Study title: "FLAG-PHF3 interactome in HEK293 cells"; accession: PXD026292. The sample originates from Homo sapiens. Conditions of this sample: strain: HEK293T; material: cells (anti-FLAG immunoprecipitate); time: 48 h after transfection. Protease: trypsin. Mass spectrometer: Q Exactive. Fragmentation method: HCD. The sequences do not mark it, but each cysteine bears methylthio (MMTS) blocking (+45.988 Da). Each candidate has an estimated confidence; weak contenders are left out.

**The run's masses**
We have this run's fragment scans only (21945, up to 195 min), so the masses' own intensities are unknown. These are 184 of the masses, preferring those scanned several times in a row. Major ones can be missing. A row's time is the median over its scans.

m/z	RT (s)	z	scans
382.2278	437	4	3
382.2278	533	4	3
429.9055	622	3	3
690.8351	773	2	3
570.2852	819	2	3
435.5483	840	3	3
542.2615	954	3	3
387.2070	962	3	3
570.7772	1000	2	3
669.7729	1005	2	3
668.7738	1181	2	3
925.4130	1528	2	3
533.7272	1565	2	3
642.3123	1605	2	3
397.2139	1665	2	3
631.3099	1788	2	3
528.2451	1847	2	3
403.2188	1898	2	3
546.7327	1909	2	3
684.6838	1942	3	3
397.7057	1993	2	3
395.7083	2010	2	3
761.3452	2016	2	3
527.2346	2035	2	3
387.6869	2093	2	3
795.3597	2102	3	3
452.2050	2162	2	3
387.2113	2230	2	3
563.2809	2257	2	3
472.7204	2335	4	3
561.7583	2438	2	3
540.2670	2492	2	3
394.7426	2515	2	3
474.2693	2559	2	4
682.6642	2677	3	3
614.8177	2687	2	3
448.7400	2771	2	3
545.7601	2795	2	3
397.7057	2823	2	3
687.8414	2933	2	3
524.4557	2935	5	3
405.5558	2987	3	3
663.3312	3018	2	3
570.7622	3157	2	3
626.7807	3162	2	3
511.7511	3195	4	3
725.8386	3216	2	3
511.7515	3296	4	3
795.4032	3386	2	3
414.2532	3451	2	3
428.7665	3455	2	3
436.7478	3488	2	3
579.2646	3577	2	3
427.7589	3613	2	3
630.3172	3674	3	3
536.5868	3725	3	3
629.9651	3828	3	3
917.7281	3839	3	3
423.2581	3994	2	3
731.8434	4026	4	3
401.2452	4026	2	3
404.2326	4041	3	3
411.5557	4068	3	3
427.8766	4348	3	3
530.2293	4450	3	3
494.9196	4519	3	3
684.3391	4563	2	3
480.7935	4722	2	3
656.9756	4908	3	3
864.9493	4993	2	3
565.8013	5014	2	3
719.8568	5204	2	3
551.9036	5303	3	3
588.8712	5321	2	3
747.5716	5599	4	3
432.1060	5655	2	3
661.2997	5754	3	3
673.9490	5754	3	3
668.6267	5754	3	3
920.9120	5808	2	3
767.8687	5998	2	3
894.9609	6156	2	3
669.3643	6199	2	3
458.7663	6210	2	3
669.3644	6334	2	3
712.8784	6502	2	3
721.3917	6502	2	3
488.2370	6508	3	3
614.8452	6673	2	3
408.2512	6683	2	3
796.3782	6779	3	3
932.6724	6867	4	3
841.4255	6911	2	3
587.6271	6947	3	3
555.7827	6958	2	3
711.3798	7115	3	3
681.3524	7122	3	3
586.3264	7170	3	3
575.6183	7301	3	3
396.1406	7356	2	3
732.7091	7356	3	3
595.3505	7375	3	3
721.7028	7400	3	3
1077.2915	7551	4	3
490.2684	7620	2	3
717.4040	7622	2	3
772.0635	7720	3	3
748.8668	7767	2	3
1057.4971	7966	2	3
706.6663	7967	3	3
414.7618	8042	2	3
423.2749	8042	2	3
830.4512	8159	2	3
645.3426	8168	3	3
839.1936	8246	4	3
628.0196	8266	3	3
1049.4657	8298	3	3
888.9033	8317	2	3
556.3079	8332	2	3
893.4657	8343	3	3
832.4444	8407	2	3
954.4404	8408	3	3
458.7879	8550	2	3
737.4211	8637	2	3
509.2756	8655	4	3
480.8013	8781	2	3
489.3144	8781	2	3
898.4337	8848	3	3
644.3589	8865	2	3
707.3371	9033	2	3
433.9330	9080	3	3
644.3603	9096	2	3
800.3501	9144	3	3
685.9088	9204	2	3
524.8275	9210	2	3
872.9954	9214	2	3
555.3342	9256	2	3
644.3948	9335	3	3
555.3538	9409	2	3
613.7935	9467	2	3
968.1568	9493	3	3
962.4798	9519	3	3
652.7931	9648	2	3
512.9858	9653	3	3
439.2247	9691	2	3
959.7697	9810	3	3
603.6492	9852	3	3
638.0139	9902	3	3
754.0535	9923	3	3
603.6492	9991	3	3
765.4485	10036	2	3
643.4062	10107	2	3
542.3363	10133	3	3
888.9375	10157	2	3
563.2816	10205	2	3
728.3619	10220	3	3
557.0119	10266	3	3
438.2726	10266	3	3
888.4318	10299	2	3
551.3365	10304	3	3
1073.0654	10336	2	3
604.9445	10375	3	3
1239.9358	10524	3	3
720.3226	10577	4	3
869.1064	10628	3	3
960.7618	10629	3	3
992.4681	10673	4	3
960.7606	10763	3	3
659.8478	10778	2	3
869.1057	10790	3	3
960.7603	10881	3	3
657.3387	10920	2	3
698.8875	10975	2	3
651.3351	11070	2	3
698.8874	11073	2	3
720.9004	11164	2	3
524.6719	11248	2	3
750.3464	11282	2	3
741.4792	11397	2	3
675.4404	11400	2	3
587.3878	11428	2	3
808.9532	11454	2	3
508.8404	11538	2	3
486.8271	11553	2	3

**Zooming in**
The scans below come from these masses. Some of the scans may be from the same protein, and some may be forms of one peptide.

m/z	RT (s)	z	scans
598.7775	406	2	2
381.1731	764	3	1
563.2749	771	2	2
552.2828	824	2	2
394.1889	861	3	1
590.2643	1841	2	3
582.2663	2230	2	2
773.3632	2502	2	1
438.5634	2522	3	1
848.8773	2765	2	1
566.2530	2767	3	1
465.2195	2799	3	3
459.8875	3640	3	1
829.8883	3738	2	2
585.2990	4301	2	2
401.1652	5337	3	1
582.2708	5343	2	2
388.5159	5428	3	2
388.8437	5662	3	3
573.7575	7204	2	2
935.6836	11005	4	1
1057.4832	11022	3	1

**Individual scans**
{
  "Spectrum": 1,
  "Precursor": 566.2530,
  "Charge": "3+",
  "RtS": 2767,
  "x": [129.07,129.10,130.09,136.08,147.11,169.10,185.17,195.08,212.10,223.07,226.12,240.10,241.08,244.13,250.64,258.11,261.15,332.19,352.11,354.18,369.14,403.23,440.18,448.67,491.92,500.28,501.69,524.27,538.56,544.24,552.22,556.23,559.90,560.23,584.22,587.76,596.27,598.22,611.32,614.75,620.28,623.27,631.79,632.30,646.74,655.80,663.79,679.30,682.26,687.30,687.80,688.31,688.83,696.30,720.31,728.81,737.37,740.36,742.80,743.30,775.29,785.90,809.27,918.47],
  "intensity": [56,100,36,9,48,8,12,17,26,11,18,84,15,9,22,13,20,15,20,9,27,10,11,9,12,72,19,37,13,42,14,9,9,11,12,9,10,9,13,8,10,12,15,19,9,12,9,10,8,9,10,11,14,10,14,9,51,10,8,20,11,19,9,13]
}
Interpreted peaks:
147.11  y1
261.15  y2
332.19  y3
403.23  y4
500.28  y5
250.64  y5 2+
620.28  y11 2+
655.80  y12 2+
258.11  b2
129.10  y1-H2O
130.09  y1-NH3
244.13  y2-NH3
611.32  y6-H2O
740.36  y7-NH3
240.10  b2-H2O
241.08  b2-NH3
369.14  b3-H2O
440.18  b4-H2O
809.27  b7-H2O
354.18  PAAN internal
Best match: EQEAAM[+15.9949]EIQEPAANK and a sodium ion in place of a proton (+21.982 Da), position not fixed by the fragments
Confidence in the match: 90%
Source protein: PHD finger protein 3 (PHF3, Q92576)

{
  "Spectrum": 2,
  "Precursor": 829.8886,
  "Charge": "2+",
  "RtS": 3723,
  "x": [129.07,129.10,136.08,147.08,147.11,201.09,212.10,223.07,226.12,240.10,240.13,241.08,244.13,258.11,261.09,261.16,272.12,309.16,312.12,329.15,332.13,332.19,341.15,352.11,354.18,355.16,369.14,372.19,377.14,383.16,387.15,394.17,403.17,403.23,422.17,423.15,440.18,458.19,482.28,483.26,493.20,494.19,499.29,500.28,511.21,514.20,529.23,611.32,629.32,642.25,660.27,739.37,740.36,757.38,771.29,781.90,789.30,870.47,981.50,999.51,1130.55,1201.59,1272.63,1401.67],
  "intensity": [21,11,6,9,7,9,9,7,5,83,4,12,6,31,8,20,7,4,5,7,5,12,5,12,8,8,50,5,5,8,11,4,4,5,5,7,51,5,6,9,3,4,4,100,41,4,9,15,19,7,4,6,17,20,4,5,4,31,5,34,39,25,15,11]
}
Compared with scan 1, the neutral mass is about 37.97 Da lighter. Recurring here: scan 1's b2, y1, y2, y3, y4 and y5.
Interpreted peaks:
147.11  y1
261.16  y2
332.19  y3
403.23  y4
500.28  y5
629.32  y6
757.38  y7
870.47  y8
999.51  y9
1130.55  y10
1201.59  y11
1272.63  y12
1401.67  y13
258.11  b2
387.15  b3
458.19  b4
529.23  b5
660.27  b6
789.30  b7
129.10  y1-H2O
244.13  y2-NH3
611.32  y6-H2O
739.37  y7-H2O
740.36  y7-NH3
981.50  y9-H2O
240.10  b2-H2O
241.08  b2-NH3
369.14  b3-H2O
440.18  b4-H2O
511.21  b5-H2O
642.25  b6-H2O
771.29  b7-H2O
201.09  EA internal
240.13  PAA internal
261.09  ME internal
272.12  EAA internal
329.15  QEA internal
332.13  AME internal
354.18  PAAN internal
355.16  QEP internal
403.17  EAAM internal
Best match: EQEAAMEIQEPAANK
Confidence in the match: 99%
Source protein: PHD finger protein 3 (PHF3, Q92576)

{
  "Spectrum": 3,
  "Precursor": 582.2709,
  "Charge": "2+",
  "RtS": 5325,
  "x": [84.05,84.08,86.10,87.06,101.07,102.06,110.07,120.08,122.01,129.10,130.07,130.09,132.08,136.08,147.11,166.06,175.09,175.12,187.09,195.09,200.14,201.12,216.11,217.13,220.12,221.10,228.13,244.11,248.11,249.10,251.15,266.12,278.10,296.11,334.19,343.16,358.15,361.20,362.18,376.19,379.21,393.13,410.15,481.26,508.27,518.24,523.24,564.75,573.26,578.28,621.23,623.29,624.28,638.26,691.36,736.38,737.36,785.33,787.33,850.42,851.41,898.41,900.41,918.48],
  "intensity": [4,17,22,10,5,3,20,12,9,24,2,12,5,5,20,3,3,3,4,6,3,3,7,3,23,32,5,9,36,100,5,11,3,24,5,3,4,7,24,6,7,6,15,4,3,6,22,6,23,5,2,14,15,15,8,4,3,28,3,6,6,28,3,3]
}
Interpreted peaks:
147.11  y1
296.11  y2
410.15  y3
523.24  y4
638.26  y5
785.33  y6
898.41  y7
518.24  y8 2+
266.12  b2
379.21  b3
129.10  y1-H2O
130.09  y1-NH3
278.10  y2-H2O
393.13  y3-NH3
621.23  y5-NH3
248.11  b2-H2O
249.10  b2-NH3
361.20  b3-H2O
362.18  b3-NH3
508.27  b4-H2O
623.29  b5-H2O
624.28  b5-NH3
736.38  b6-H2O
737.36  b6-NH3
850.42  b7-H2O
851.41  b7-NH3
101.07  a1
573.26  prec-H2O 2+
200.14  LN-CO internal
228.13  LN internal
251.15  HL internal
343.16  DLN internal
376.19  LFD internal
84.05  imm. Q-NH3
84.08  imm. K-NH3
86.10  imm. L/I
87.06  imm. N
110.07  imm. H
120.08  imm. F
Best match: QHLFDLNCK
Confidence in the match: 99%
Source protein: PHD finger protein 3 (PHF3, Q92576)

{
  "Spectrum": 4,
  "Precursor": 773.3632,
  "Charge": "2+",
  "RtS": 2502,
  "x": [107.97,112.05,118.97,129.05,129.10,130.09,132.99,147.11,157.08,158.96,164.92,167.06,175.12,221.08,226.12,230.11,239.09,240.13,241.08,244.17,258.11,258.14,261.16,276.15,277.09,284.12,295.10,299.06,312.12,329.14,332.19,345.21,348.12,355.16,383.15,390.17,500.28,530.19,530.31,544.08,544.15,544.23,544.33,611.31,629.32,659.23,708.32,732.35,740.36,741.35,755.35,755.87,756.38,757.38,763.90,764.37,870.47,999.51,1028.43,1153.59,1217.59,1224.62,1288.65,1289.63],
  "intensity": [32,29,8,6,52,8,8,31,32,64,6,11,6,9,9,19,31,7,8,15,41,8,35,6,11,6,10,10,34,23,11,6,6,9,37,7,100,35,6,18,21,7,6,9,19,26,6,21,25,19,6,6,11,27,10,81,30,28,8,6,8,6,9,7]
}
Against scan 2, the neutral mass is about 113.05 Da lighter. Shared peaks include that scan's y1, y2, y3, y5, y6, y7, y8 and y9.
Interpreted peaks:
147.11  y1
261.16  y2
332.19  y3
500.28  y5
629.32  y6
757.38  y7
870.47  y8
999.51  y9
1217.59  y11
258.11  b2
329.14  b3
129.10  y1-H2O
130.09  y1-NH3
611.31  y6-H2O
740.36  y7-NH3
1224.62  y12-CH4SO
241.08  b2-NH3
312.12  b3-NH3
383.15  b4-NH3
530.19  b5-NH3
659.23  b6-NH3
1028.43  b9-H2O
230.11  a2
240.13  PAA internal
277.09  M[+15.9949]E internal
348.12  AM[+15.9949]E internal
355.16  QEP internal
390.17  M[+15.9949]EI internal
Best match: QEAAM[+15.9949]EIQEPAANK
Confidence in the match: 99%
Source protein: PHD finger protein 3 (PHF3, Q92576)

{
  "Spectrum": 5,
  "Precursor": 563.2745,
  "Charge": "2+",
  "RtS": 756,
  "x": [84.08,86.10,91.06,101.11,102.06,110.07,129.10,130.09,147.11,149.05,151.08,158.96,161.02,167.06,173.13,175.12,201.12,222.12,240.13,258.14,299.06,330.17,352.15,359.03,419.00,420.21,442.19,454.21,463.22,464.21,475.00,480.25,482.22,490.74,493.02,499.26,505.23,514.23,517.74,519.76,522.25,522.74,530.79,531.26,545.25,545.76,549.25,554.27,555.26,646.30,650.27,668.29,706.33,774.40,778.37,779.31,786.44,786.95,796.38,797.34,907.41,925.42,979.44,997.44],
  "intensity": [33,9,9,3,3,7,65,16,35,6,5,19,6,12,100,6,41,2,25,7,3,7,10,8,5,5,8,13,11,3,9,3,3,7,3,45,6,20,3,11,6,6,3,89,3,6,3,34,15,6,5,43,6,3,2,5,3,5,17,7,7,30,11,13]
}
Interpreted peaks:
147.11  y1
420.21  y4
549.25  y5
646.30  y6
774.40  y7
925.42  y8
463.22  y8 2+
519.76  y9 2+
201.12  b2
352.15  b3
480.25  b4
706.33  b6
979.44  b9
129.10  y1-H2O
130.09  y1-NH3
258.14  y2-H2O
907.41  y8-H2O
454.21  y8-H2O 2+
173.13  a2
554.27  prec-H2O 2+
84.08  imm. K-NH3
86.10  imm. L/I
101.11  imm. K
102.06  imm. E
Best match: SLEKPEGSEK, carrying a sodium ion in place of a proton (+21.982 Da) at an undetermined site
Confidence in the match: 90%
Source protein: PHD finger protein 3 (PHF3, Q92576)

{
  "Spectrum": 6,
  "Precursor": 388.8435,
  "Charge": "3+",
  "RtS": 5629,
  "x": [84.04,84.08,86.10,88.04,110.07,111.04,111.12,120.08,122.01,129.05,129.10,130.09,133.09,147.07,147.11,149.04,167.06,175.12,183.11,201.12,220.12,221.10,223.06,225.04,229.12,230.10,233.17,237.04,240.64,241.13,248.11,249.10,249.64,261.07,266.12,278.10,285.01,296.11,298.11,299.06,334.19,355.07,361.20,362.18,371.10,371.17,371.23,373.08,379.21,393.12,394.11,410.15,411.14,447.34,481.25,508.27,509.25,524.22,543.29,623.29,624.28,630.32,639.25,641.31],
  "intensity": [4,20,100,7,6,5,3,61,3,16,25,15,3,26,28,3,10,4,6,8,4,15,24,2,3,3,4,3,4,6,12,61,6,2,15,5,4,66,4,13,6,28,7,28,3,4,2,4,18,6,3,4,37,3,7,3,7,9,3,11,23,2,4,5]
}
Compared with scan 3, the neutral mass is about 0.98 Da heavier. Recurring here: scan 3's b2, b3, y1 and y2. Shifted by that mass: scan 3's y3 to 411.14, y4 to 524.22, y5 to 639.25.
Interpreted peaks:
147.11  y1
296.11  y2
411.14  y3
524.22  y4
639.25  y5
266.12  b2
379.21  b3
641.31  b5
129.10  y1-H2O
130.09  y1-NH3
278.10  y2-H2O
393.12  y3-H2O
394.11  y3-NH3
248.11  b2-H2O
249.10  b2-NH3
361.20  b3-H2O
362.18  b3-NH3
508.27  b4-H2O
509.25  b4-NH3
623.29  b5-H2O
624.28  b5-NH3
201.12  DL-CO internal
229.12  DL internal
84.04  imm. Q-NH3
84.08  imm. K-NH3
86.10  imm. L/I
88.04  imm. D
110.07  imm. H
120.08  imm. F
Best match: QHLFDLN[+0.9840]CK
Confidence in the match: 99%
Source protein: PHD finger protein 3 (PHF3, Q92576)

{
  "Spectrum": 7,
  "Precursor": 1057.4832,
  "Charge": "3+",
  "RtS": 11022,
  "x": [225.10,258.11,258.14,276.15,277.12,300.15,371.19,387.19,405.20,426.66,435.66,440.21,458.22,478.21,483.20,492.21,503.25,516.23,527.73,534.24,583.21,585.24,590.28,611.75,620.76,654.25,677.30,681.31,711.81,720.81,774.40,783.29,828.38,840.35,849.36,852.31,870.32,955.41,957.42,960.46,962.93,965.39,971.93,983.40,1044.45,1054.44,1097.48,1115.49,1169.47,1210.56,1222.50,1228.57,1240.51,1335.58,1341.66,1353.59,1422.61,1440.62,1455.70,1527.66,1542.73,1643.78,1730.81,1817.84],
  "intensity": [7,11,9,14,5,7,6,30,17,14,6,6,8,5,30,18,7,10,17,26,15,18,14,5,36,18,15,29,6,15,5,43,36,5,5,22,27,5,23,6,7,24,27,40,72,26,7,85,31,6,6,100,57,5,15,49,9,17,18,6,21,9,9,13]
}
Interpreted peaks:
276.15  y2
405.20  y3
534.24  y4
681.31  y5
828.38  y6
957.42  y7
1044.45  y8
1115.49  y9
1228.57  y10
1341.66  y11
1455.70  y12
1542.73  y13
1643.78  y14
1730.81  y15
1817.84  y16
225.10  b2
583.21  b5
654.25  b6
783.29  b7
870.32  b8
435.66  b8 2+
983.40  b9
492.21  b9 2+
1054.44  b10
527.73  b10 2+
1169.47  b11
585.24  b11 2+
1240.51  b12
620.76  b12 2+
1353.59  b13
677.30  b13 2+
1440.62  b14
720.81  b14 2+
1527.66  b15
971.93  b19 2+
258.14  y2-H2O
387.19  y3-H2O
516.23  y4-H2O
1097.48  y9-H2O
1210.56  y10-H2O
852.31  b8-H2O
426.66  b8-H2O 2+
965.39  b9-H2O
483.20  b9-H2O 2+
1222.50  b12-H2O
611.75  b12-H2O 2+
1335.58  b13-H2O
1422.61  b14-H2O
711.81  b14-H2O 2+
849.36  b17-H2O 2+
962.93  b19-H2O 2+
955.41  a9
258.11  ADA internal
277.12  EF internal
300.15  IAD internal
371.19  IADA internal
Best match: HSDNEAESIADALSSTSNILASEFFEEEK
Confidence in the match: 99%
Source protein: PHD finger protein 3 (PHF3, Q92576)

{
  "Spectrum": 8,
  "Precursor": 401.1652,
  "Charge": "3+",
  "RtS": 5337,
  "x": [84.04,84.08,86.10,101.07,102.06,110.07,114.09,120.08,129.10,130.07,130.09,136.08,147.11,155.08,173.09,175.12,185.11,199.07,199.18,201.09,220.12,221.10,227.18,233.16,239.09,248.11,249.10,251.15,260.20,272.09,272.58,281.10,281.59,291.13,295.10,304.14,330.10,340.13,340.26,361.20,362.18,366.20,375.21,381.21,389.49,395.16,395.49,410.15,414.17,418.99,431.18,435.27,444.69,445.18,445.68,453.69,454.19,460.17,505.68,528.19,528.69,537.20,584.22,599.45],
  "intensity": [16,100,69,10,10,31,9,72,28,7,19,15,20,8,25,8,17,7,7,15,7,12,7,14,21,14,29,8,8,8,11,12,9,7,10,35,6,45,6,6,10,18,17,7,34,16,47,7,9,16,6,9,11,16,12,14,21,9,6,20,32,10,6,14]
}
Interpreted peaks:
147.11  y1
410.15  y3
340.13  b5 2+
453.69  b7 2+
528.19  b8 2+
129.10  y1-H2O
130.09  y1-NH3
330.10  y5-NH3 2+
460.17  y7-NH3 2+
248.11  b2-H2O
249.10  b2-NH3
361.20  b3-H2O
362.18  b3-NH3
444.69  b7-H2O 2+
445.18  b7-NH3 2+
101.07  a1
395.16  prec-H2O 3+
395.49  prec-NH3 3+
251.15  HL internal
84.04  imm. Q-NH3
84.08  imm. K-NH3
86.10  imm. L/I
110.07  imm. H
120.08  imm. F
Best match: QHLFDLNCK with a calcium ion in place of two protons (+37.947 Da); the site is not settled
Confidence in the match: 90%
Source protein: PHD finger protein 3 (PHF3, Q92576)

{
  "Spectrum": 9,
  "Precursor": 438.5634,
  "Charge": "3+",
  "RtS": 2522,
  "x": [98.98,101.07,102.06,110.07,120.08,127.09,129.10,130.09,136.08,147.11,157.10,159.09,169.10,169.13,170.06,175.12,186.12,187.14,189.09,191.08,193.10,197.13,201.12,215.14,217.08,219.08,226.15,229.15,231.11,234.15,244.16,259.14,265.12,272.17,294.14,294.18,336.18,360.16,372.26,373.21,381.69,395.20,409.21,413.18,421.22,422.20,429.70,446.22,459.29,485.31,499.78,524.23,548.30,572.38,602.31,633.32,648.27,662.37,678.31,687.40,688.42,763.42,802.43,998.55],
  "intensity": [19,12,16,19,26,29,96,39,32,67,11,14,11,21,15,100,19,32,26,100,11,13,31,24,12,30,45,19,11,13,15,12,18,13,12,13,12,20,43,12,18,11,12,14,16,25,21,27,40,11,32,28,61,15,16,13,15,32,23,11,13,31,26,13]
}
Interpreted peaks:
147.11  y1
372.26  y3
459.29  y4
572.38  y5
687.40  y6
802.43  y7
998.55  y9
499.78  y9 2+
548.30  y10 2+
219.08  b2
413.18  b4
129.10  y1-H2O
130.09  y1-NH3
678.31  b7-CH4SO
191.08  a2
294.18  PPV internal
409.21  PPVD internal
524.23  PPVDD internal
Best match: M[+15.9949]APPVDDLSPKK
Confidence in the match: 99%
Source protein: PHD finger protein 3 (PHF3, Q92576)

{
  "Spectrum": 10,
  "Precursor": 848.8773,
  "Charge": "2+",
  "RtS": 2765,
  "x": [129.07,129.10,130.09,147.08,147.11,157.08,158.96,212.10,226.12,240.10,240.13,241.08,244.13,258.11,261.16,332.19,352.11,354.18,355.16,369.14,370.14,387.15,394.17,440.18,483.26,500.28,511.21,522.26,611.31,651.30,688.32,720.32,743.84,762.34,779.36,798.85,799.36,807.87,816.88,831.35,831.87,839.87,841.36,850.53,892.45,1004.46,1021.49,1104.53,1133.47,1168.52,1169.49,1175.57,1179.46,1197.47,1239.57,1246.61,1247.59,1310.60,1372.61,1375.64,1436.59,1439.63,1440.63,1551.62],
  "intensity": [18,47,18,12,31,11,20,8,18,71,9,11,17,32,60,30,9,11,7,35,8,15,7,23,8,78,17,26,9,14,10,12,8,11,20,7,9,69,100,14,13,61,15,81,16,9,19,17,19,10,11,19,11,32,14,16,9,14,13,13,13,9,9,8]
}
Same neutral mass and time as scan 1, whose b2, y2, y3 and y5 are here too. So it is probably the same peptide, although on its own this scan gives no match.
Interpreted peaks: none made
Best match: no reliable match

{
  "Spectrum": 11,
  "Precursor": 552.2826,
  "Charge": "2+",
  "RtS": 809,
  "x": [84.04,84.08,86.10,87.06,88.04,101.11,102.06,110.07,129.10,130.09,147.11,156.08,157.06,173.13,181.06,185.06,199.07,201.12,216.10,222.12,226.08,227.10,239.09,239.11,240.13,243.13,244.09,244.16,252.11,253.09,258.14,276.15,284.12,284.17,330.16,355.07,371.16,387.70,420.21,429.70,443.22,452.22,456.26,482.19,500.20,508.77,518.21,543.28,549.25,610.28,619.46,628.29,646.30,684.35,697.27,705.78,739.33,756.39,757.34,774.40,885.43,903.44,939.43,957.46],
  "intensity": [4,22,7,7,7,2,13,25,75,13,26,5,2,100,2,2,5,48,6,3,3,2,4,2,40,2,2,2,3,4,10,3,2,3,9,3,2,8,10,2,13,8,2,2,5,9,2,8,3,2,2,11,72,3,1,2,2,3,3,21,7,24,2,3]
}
Compared with scan 5, this peptide measures about 21.98 Da lighter. Recurring here: scan 5's b2, y1, y4, y5, y6 and y7. Moved by the same mass, divided by the ion's charge: scan 5's b3 to 330.16, b6 to 684.35, b9 to 957.46, y8 to 903.44, y8 2+ to 452.22.
Interpreted peaks:
147.11  y1
276.15  y2
420.21  y4
549.25  y5
646.30  y6
774.40  y7
387.70  y7 2+
903.44  y8
452.22  y8 2+
508.77  y9 2+
201.12  b2
330.16  b3
684.35  b6
957.46  b9
129.10  y1-H2O
130.09  y1-NH3
258.14  y2-H2O
628.29  y6-H2O
756.39  y7-H2O
885.43  y8-H2O
443.22  y8-H2O 2+
939.43  b9-H2O
173.13  a2
543.28  prec-H2O 2+
227.10  PE internal
243.13  LE internal
284.12  PEG internal
371.16  PEGS internal
500.20  PEGSE internal
84.04  imm. E-H2O
84.08  imm. K-NH3
86.10  imm. L/I
101.11  imm. K
102.06  imm. E
Best match: SLEKPEGSEK
Confidence in the match: 99%
Source protein: PHD finger protein 3 (PHF3, Q92576)

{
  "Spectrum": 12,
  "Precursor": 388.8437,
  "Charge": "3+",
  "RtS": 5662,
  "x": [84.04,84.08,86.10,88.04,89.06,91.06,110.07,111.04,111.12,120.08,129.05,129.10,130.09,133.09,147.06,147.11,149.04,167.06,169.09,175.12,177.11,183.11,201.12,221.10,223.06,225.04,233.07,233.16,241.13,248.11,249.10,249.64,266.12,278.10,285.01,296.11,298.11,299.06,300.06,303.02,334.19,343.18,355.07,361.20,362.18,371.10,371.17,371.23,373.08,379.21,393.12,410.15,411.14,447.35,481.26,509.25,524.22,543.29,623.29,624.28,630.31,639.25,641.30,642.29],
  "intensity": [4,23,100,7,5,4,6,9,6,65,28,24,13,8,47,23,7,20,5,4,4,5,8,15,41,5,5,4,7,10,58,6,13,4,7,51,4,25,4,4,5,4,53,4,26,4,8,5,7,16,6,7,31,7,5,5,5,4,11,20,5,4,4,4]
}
Same precursor as scan 6. Shared peaks include that scan's b2, b3, b5, y1, y2, y3, y4 and y5.
Interpreted peaks:
147.11  y1
296.11  y2
411.14  y3
524.22  y4
639.25  y5
266.12  b2
379.21  b3
641.30  b5
129.10  y1-H2O
130.09  y1-NH3
278.10  y2-H2O
393.12  y3-H2O
248.11  b2-H2O
249.10  b2-NH3
361.20  b3-H2O
362.18  b3-NH3
509.25  b4-NH3
623.29  b5-H2O
624.28  b5-NH3
84.04  imm. Q-NH3
84.08  imm. K-NH3
86.10  imm. L/I
88.04  imm. D
110.07  imm. H
120.08  imm. F
Best match: QHLFDLN[+0.9840]CK
Confidence in the match: 99%
Source protein: PHD finger protein 3 (PHF3, Q92576)

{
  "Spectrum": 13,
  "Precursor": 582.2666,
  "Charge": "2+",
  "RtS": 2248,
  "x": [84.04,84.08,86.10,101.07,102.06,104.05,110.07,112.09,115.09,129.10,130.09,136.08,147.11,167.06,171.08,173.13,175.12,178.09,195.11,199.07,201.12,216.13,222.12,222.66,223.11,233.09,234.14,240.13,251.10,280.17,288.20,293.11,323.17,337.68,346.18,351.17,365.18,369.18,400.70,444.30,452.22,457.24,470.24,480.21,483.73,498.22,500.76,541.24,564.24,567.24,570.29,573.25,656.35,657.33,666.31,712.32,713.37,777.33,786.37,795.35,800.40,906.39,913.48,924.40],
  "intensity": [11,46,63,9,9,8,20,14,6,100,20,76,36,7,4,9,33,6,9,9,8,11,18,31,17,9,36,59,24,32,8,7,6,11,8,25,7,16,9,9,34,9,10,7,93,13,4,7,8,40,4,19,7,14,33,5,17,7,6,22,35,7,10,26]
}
Interpreted peaks:
147.11  y1
234.14  y2
365.18  y3
452.22  y4
567.24  y5
666.31  y6
795.35  y7
924.40  y8
240.13  b2
369.18  b3
498.22  b4
712.32  b6
129.10  y1-H2O
130.09  y1-NH3
216.13  y2-H2O
906.39  y8-H2O
222.12  b2-H2O
223.11  b2-NH3
351.17  b3-H2O
480.21  b4-H2O
84.04  a1
84.08  imm. K-NH3
101.07  imm. Q
102.06  imm. E
104.05  imm. M
Best match: [-17.0265]-QKEEVDSMSK
Confidence in the match: 99%
Source protein: PHD finger protein 3 (PHF3, Q92576)

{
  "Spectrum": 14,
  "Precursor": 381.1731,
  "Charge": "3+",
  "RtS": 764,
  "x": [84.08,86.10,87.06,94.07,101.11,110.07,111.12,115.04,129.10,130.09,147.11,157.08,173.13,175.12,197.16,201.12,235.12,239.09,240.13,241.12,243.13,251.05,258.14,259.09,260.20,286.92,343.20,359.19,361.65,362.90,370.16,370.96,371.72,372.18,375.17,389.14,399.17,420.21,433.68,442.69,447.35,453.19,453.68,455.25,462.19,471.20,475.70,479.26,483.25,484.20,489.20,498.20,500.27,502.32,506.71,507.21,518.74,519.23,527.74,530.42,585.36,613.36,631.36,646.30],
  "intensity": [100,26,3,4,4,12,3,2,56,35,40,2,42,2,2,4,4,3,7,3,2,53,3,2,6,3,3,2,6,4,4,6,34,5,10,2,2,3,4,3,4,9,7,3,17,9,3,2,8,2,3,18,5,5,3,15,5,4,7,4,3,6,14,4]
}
Against scan 11, this peptide measures about 37.95 Da heavier. Shared peaks include that scan's b2, y1 and y4. Moved by the same mass, divided by the ion's charge: that scan's y8 2+ to 471.20, y9 2+ to 527.74.
Interpreted peaks:
147.11  y1
420.21  y4
471.20  y8 2+
527.74  y9 2+
201.12  b2
361.65  b6 2+
433.68  b8 2+
498.20  b9 2+
129.10  y1-H2O
130.09  y1-NH3
258.14  y2-H2O
462.19  y8-H2O 2+
518.74  y9-H2O 2+
519.23  y9-NH3 2+
489.20  b9-H2O 2+
173.13  a2
375.17  prec-H2O 3+
84.08  imm. K-NH3
86.10  imm. L/I
101.11  imm. K
Best match: SLEKPEGSEK with a calcium ion in place of two protons (+37.947 Da) (unlocalised)
Confidence in the match: 90%
Source protein: PHD finger protein 3 (PHF3, Q92576)

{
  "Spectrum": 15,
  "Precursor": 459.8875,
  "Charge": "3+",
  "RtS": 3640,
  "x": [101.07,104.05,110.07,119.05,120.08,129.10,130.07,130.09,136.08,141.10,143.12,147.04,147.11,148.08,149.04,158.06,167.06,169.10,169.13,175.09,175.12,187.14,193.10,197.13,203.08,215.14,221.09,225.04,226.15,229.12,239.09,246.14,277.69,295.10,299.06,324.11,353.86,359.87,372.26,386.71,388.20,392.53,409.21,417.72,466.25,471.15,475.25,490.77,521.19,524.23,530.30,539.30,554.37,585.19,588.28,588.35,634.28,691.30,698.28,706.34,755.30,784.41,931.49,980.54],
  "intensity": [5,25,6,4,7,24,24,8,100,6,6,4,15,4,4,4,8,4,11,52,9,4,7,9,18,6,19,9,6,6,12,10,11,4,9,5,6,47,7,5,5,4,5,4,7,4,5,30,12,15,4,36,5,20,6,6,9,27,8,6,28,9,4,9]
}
Interpreted peaks:
147.11  y1
372.26  y3
588.28  y10 2+
392.53  y10 3+
203.08  b2
129.10  y1-H2O
130.09  y1-NH3
554.37  y5-H3PO4
277.69  y5-H3PO4 2+
784.41  y7-H3PO4
980.54  y9-H3PO4
490.77  y9-H3PO4 2+
539.30  y10-H3PO4 2+
175.09  a2
409.21  PPVD internal
524.23  PPVDD internal
104.05  imm. M
Best match: MAPPVDDLS[+79.9663]PKK
Confidence in the match: 95%
Source protein: PHD finger protein 3 (PHF3, Q92576)

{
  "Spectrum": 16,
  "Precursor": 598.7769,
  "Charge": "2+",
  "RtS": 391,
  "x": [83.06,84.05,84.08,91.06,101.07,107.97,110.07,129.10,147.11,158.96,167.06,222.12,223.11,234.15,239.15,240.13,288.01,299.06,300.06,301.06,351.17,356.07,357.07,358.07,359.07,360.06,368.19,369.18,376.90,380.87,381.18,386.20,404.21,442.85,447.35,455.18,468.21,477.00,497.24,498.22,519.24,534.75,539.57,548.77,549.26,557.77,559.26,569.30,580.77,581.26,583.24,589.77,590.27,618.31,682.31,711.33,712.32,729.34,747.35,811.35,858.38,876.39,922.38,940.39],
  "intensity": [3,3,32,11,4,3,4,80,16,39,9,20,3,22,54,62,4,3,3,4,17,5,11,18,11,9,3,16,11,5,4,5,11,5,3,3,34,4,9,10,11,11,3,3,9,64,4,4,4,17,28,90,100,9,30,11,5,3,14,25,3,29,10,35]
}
Interpreted peaks:
147.11  y1
234.15  y2
381.18  y3
468.21  y4
583.24  y5
682.31  y6
811.35  y7
940.39  y8
534.75  y9 2+
386.20  b3
729.34  b6
129.10  y1-H2O
404.21  y4-CH4SO
519.24  y5-CH4SO
618.31  y6-CH4SO
747.35  y7-CH4SO
876.39  y8-CH4SO
922.38  y8-H2O
239.15  b2-H2O
240.13  b2-NH3
368.19  b3-H2O
369.18  b3-NH3
497.24  b4-H2O
498.22  b4-NH3
711.33  b6-H2O
712.32  b6-NH3
101.07  a1
589.77  prec-H2O 2+
590.27  prec-NH3 2+
84.05  imm. E-H2O
84.08  imm. K-NH3
Best match: QKEEVDSM[+15.9949]SK
Confidence in the match: 99%
Source protein: PHD finger protein 3 (PHF3, Q92576)

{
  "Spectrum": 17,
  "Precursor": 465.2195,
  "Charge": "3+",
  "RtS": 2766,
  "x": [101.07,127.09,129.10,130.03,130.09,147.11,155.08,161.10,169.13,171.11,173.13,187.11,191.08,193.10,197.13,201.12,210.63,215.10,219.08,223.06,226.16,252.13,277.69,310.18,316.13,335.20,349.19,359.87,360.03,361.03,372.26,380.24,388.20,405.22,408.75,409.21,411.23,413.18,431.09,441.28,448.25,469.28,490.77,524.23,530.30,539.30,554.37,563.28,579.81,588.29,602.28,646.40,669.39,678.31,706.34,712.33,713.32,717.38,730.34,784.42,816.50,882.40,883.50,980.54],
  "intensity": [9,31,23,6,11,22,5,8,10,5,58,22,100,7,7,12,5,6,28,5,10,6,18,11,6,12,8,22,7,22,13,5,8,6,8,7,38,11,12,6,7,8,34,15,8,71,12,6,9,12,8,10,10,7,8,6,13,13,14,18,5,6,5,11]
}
Against scan 15, this peptide measures about 16.00 Da heavier. Shared peaks include scan 15's y1, y3 and y10 2+. Shifted by that mass: that scan's b2 to 219.08.
Interpreted peaks:
147.11  y1
372.26  y3
882.40  y7
588.29  y10 2+
219.08  b2
316.13  b3
413.18  b4
129.10  y1-H2O
130.09  y1-NH3
441.28  y4-H3PO4
554.37  y5-H3PO4
277.69  y5-H3PO4 2+
669.39  y6-H3PO4
335.20  y6-H3PO4 2+
784.42  y7-H3PO4
980.54  y9-H3PO4
490.77  y9-H3PO4 2+
539.30  y10-H3PO4 2+
155.08  b2-CH4SO
252.13  b3-CH4SO
349.19  b4-CH4SO
448.25  b5-CH4SO
563.28  b6-CH4SO
678.31  b7-CH4SO
191.08  a2
169.13  PV-CO internal
187.11  VD-CO internal
197.13  PV internal
215.10  VD internal
226.16  PK internal
409.21  PPVD internal
524.23  PPVDD internal
Best match: M[+15.9949]APPVDDLS[+79.9663]PKK
Confidence in the match: 98%
Source protein: PHD finger protein 3 (PHF3, Q92576)

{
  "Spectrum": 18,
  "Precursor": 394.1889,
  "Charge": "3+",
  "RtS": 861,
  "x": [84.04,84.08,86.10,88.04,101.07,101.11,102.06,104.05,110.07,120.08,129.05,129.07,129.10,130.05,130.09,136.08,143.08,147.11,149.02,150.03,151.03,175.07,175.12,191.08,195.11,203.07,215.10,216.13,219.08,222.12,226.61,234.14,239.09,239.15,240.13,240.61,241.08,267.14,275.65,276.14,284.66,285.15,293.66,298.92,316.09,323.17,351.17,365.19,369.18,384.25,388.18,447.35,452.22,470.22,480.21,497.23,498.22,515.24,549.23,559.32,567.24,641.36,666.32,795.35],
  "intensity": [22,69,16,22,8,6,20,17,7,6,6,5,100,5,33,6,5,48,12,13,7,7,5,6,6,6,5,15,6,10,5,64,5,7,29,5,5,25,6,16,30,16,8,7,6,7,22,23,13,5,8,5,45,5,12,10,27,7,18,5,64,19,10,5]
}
Against scan 16, the neutral mass is about 15.99 Da lighter. Recurring here: that scan's y1 and y2. Moved by the same mass: that scan's y3 to 365.19, y4 to 452.22, y5 to 567.24, y6 to 666.32, y7 to 795.35.
Interpreted peaks:
147.11  y1
234.14  y2
365.19  y3
452.22  y4
226.61  y4 2+
567.24  y5
666.32  y6
795.35  y7
515.24  b4
129.10  y1-H2O
130.09  y1-NH3
216.13  y2-H2O
549.23  y5-H2O
239.15  b2-H2O
240.13  b2-NH3
120.08  b2-H2O 2+
369.18  b3-NH3
497.23  b4-H2O
498.22  b4-NH3
101.07  a1
388.18  prec-H2O 3+
175.07  DS-CO internal
191.08  SM-CO internal
203.07  DS internal
215.10  VD internal
219.08  SM internal
84.04  imm. E-H2O
84.08  imm. K-NH3
88.04  imm. D
101.11  imm. K
102.06  imm. E
104.05  imm. M
Best match: QKEEVDSMSK
Confidence in the match: 99%
Source protein: PHD finger protein 3 (PHF3, Q92576)

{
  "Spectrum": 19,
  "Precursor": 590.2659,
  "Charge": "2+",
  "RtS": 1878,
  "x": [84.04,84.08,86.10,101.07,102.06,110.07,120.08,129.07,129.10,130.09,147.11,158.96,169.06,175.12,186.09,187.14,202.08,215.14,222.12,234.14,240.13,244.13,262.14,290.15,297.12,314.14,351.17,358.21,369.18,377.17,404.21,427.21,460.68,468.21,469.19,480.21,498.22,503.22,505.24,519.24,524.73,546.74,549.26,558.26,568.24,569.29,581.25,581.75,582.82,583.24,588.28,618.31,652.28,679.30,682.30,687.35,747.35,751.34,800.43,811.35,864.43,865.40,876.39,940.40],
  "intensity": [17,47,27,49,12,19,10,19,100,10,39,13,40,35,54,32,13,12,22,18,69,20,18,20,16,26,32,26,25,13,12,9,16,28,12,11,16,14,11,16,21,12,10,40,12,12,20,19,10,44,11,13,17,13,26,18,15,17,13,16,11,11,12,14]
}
Compared with scan 13, this peptide measures about 16.00 Da heavier. Shared peaks include scan 13's b2, b3, b4, y1 and y2. Moved by the same mass: that scan's y4 to 468.21, y5 to 583.24, y6 to 682.30, y7 to 811.35, y8 to 940.40.
Interpreted peaks:
147.11  y1
234.14  y2
468.21  y4
583.24  y5
682.30  y6
811.35  y7
940.40  y8
240.13  b2
369.18  b3
498.22  b4
129.10  y1-H2O
130.09  y1-NH3
404.21  y4-CH4SO
519.24  y5-CH4SO
618.31  y6-CH4SO
747.35  y7-CH4SO
222.12  b2-H2O
351.17  b3-H2O
480.21  b4-H2O
290.15  b5-H2O 2+
84.04  a1
558.26  prec-CH4SO 2+
581.25  prec-H2O 2+
581.75  prec-NH3 2+
84.08  imm. K-NH3
101.07  imm. Q
102.06  imm. E
Best match: [-17.0265]-QKEEVDSM[+15.9949]SK
Confidence in the match: 99%
Source protein: PHD finger protein 3 (PHF3, Q92576)
Apparently also in the isolation window: GQQLVM[+15.9949]M[+15.9949]PNK, charge 2, m/z 589.29; its peaks: b2 186.09, b3 314.14, y3 358.21, y5 652.28, y6 751.34, y7 864.43

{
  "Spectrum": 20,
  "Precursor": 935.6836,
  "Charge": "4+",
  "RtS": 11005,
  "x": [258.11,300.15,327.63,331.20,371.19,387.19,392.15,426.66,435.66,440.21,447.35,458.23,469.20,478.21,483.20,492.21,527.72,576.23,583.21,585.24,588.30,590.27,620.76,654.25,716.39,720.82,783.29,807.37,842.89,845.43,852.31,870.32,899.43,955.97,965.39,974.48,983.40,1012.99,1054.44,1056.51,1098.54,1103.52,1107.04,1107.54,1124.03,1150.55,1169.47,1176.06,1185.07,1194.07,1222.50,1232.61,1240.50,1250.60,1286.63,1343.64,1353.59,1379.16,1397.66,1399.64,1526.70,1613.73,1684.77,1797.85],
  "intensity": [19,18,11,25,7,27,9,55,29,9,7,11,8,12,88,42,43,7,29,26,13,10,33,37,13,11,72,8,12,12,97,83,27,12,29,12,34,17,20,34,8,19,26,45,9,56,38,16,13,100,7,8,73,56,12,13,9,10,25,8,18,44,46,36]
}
Against scan 7, the neutral mass is about 569.28 Da heavier. The peaks in common include scan 7's b10, b10 2+, b11, b11 2+, b12, b12 2+, b13 and b14 2+. Shifted by that mass: scan 7's y2 to 845.43 (y7 here), y3 to 974.48 (y8 here), y4 to 1103.52 (y9 here), y5 to 1250.60 (y10 here), y6 to 1397.66 (y11 here).
Interpreted peaks:
331.20  y3
588.30  y5
716.39  y6
845.43  y7
974.48  y8
1103.52  y9
1250.60  y10
1397.66  y11
1526.70  y12
1613.73  y13
807.37  y13 2+
1684.77  y14
842.89  y14 2+
1797.85  y15
899.43  y15 2+
955.97  y16 2+
1012.99  y17 2+
1056.51  y18 2+
1107.04  y19 2+
1150.55  y20 2+
1194.07  y21 2+
1343.64  y24 2+
1379.16  y25 2+
583.21  b5
654.25  b6
327.63  b6 2+
783.29  b7
392.15  b7 2+
870.32  b8
435.66  b8 2+
983.40  b9
492.21  b9 2+
1054.44  b10
527.72  b10 2+
1169.47  b11
585.24  b11 2+
1240.50  b12
620.76  b12 2+
1353.59  b13
720.82  b14 2+
1185.07  y21-H2O 2+
852.31  b8-H2O
426.66  b8-H2O 2+
965.39  b9-H2O
483.20  b9-H2O 2+
576.23  b11-H2O 2+
1222.50  b12-H2O
258.11  QE internal
300.15  IAD internal
371.19  IADA internal
387.19  EEK internal
1107.54  y19 2+ isotope
Best match: HSDNEAESIADALSSTSNILASEFFEEEKQESPK
Confidence in the match: 99%
Source protein: PHD finger protein 3 (PHF3, Q92576)

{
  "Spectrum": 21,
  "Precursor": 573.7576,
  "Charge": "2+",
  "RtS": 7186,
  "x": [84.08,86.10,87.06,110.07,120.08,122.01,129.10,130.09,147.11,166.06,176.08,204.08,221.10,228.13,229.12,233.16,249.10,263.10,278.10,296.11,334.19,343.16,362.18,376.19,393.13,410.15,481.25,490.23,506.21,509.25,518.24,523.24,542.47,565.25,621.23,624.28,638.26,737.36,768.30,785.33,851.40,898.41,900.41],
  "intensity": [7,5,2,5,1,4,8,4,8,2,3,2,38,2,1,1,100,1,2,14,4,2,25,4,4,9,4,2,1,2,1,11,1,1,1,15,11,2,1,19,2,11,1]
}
Relative to scan 3, the neutral mass is about 17.03 Da lighter. Shared peaks include that scan's y1, y2, y3, y4, y5, y6, y7 and y8 2+. Shifted by that mass: scan 3's b2 to 249.10, b3 to 362.18.
Interpreted peaks:
147.11  y1
296.11  y2
410.15  y3
523.24  y4
638.26  y5
785.33  y6
898.41  y7
518.24  y8 2+
249.10  b2
362.18  b3
509.25  b4
624.28  b5
737.36  b6
851.40  b7
129.10  y1-H2O
130.09  y1-NH3
278.10  y2-H2O
393.13  y3-NH3
506.21  y4-NH3
621.23  y5-NH3
768.30  y6-NH3
221.10  a2
334.19  a3
481.25  a4
565.25  prec-NH3 2+
228.13  LN internal
229.12  DL internal
263.10  FD internal
343.16  DLN internal
376.19  LFD internal
490.23  FDLN internal
84.08  imm. K-NH3
86.10  imm. L/I
87.06  imm. N
110.07  imm. H
120.08  imm. F
Best match: [-17.0265]-QHLFDLNCK
Confidence in the match: 99%
Source protein: PHD finger protein 3 (PHF3, Q92576)

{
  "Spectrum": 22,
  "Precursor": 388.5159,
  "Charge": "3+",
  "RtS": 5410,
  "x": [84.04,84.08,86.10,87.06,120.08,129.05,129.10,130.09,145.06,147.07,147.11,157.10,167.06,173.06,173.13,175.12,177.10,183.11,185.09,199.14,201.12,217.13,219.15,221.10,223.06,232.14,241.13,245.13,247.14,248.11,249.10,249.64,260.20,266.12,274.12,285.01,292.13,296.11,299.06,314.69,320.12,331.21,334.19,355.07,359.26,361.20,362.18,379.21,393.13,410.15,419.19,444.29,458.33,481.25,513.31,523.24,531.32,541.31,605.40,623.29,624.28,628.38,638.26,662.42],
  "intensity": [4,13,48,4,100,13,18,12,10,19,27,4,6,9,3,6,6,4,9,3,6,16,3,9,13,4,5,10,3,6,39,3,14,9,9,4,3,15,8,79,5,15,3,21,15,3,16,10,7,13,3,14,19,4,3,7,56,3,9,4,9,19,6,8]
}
The same neutral mass as scan 3, at another charge. The peaks in common include that scan's b2, b3, y1, y2, y3, y4 and y5.
Interpreted peaks:
147.11  y1
296.11  y2
410.15  y3
523.24  y4
638.26  y5
266.12  b2
379.21  b3
129.10  y1-H2O
130.09  y1-NH3
393.13  y3-NH3
248.11  b2-H2O
249.10  b2-NH3
361.20  b3-H2O
362.18  b3-NH3
623.29  b5-H2O
624.28  b5-NH3
84.04  imm. Q-NH3
84.08  imm. K-NH3
86.10  imm. L/I
87.06  imm. N
120.08  imm. F
Best match: QHLFDLNCK
Confidence in the match: 99%
Source protein: PHD finger protein 3 (PHF3, Q92576)

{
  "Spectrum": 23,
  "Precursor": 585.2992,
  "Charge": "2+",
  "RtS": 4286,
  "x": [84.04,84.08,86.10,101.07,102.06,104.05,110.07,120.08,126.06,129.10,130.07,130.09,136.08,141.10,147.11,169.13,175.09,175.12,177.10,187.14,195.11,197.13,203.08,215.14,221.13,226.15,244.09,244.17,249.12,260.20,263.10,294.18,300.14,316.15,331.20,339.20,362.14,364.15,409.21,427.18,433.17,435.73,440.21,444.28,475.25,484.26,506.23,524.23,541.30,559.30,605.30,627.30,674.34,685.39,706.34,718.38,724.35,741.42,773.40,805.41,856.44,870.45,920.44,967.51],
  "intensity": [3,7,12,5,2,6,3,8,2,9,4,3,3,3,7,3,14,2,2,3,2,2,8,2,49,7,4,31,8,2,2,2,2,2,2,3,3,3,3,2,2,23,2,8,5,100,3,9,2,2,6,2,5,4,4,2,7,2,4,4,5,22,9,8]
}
Against scan 15, the neutral mass is about 208.06 Da lighter. The peaks in common include that scan's b2 and y1. Shifted by that mass, divided by the ion's charge: that scan's y10 2+ to 484.26 (y9 2+ here).
Interpreted peaks:
147.11  y1
244.17  y2
331.20  y3
444.28  y4
559.30  y5
674.34  y6
773.40  y7
870.45  y8
435.73  y8 2+
967.51  y9
484.26  y9 2+
203.08  b2
300.14  b3
129.10  y1-H2O
130.09  y1-NH3
226.15  y2-H2O
541.30  y5-H2O
475.25  y9-H2O 2+
175.09  a2
169.13  PV-CO internal
195.11  PP internal
197.13  PV internal
294.18  PPV internal
316.15  DLS internal
409.21  PPVD internal
427.18  PVDD internal
524.23  PPVDD internal
627.30  PVDDLS internal
84.08  imm. K-NH3
86.10  imm. L/I
104.05  imm. M
Best match: MAPPVDDLSPK
Confidence in the match: 99%
Source protein: PHD finger protein 3 (PHF3, Q92576)

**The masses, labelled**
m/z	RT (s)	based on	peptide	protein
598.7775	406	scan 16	QKEEVDSM[+15.9949]SK	PHF3
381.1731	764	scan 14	SLEKPEGSEK + a calcium ion in place of two protons (+37.947 Da) (site open)	PHF3
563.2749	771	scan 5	SLEKPEGSEK with a sodium ion in place of a proton (+21.982 Da) (unlocalised)	PHF3
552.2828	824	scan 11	SLEKPEGSEK	PHF3
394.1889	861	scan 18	QKEEVDSMSK	PHF3
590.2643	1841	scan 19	[-17.0265]-QKEEVDSM[+15.9949]SK	PHF3
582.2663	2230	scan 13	[-17.0265]-QKEEVDSMSK	PHF3
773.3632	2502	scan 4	QEAAM[+15.9949]EIQEPAANK	PHF3
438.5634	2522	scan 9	M[+15.9949]APPVDDLSPKK	PHF3
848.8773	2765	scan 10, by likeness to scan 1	EQEAAM[+15.9949]EIQEPAANK with a sodium ion in place of a proton (+21.982 Da) (unlocalised)	PHF3
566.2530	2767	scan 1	EQEAAM[+15.9949]EIQEPAANK plus a sodium ion in place of a proton (+21.982 Da), site not determined	PHF3
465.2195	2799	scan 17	M[+15.9949]APPVDDLS[+79.9663]PKK	PHF3
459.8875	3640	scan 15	MAPPVDDLS[+79.9663]PKK	PHF3
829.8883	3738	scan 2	EQEAAMEIQEPAANK	PHF3
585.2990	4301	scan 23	MAPPVDDLSPK	PHF3
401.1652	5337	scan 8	QHLFDLNCK and a calcium ion in place of two protons (+37.947 Da), position not fixed by the fragments	PHF3
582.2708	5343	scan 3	QHLFDLNCK	PHF3
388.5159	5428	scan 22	QHLFDLNCK	PHF3
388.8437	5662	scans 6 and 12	QHLFDLN[+0.9840]CK	PHF3
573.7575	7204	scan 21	[-17.0265]-QHLFDLNCK	PHF3
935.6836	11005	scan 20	HSDNEAESIADALSSTSNILASEFFEEEKQESPK	PHF3
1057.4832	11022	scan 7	HSDNEAESIADALSSTSNILASEFFEEEK	PHF3

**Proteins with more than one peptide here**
- Scans 1, 2, 3, 4, 5, 6, 7, 8, 9, 11, 12, 13, 14, 15, 16, 17, 18, 19, 20, 21, 22 and 23: 9 peptides of PHD finger protein 3 (PHF3, Q92576). These scans cover residues 1069-1103, 1111-1119, 1125-1136 and 1147-1180 of its 2039 residues.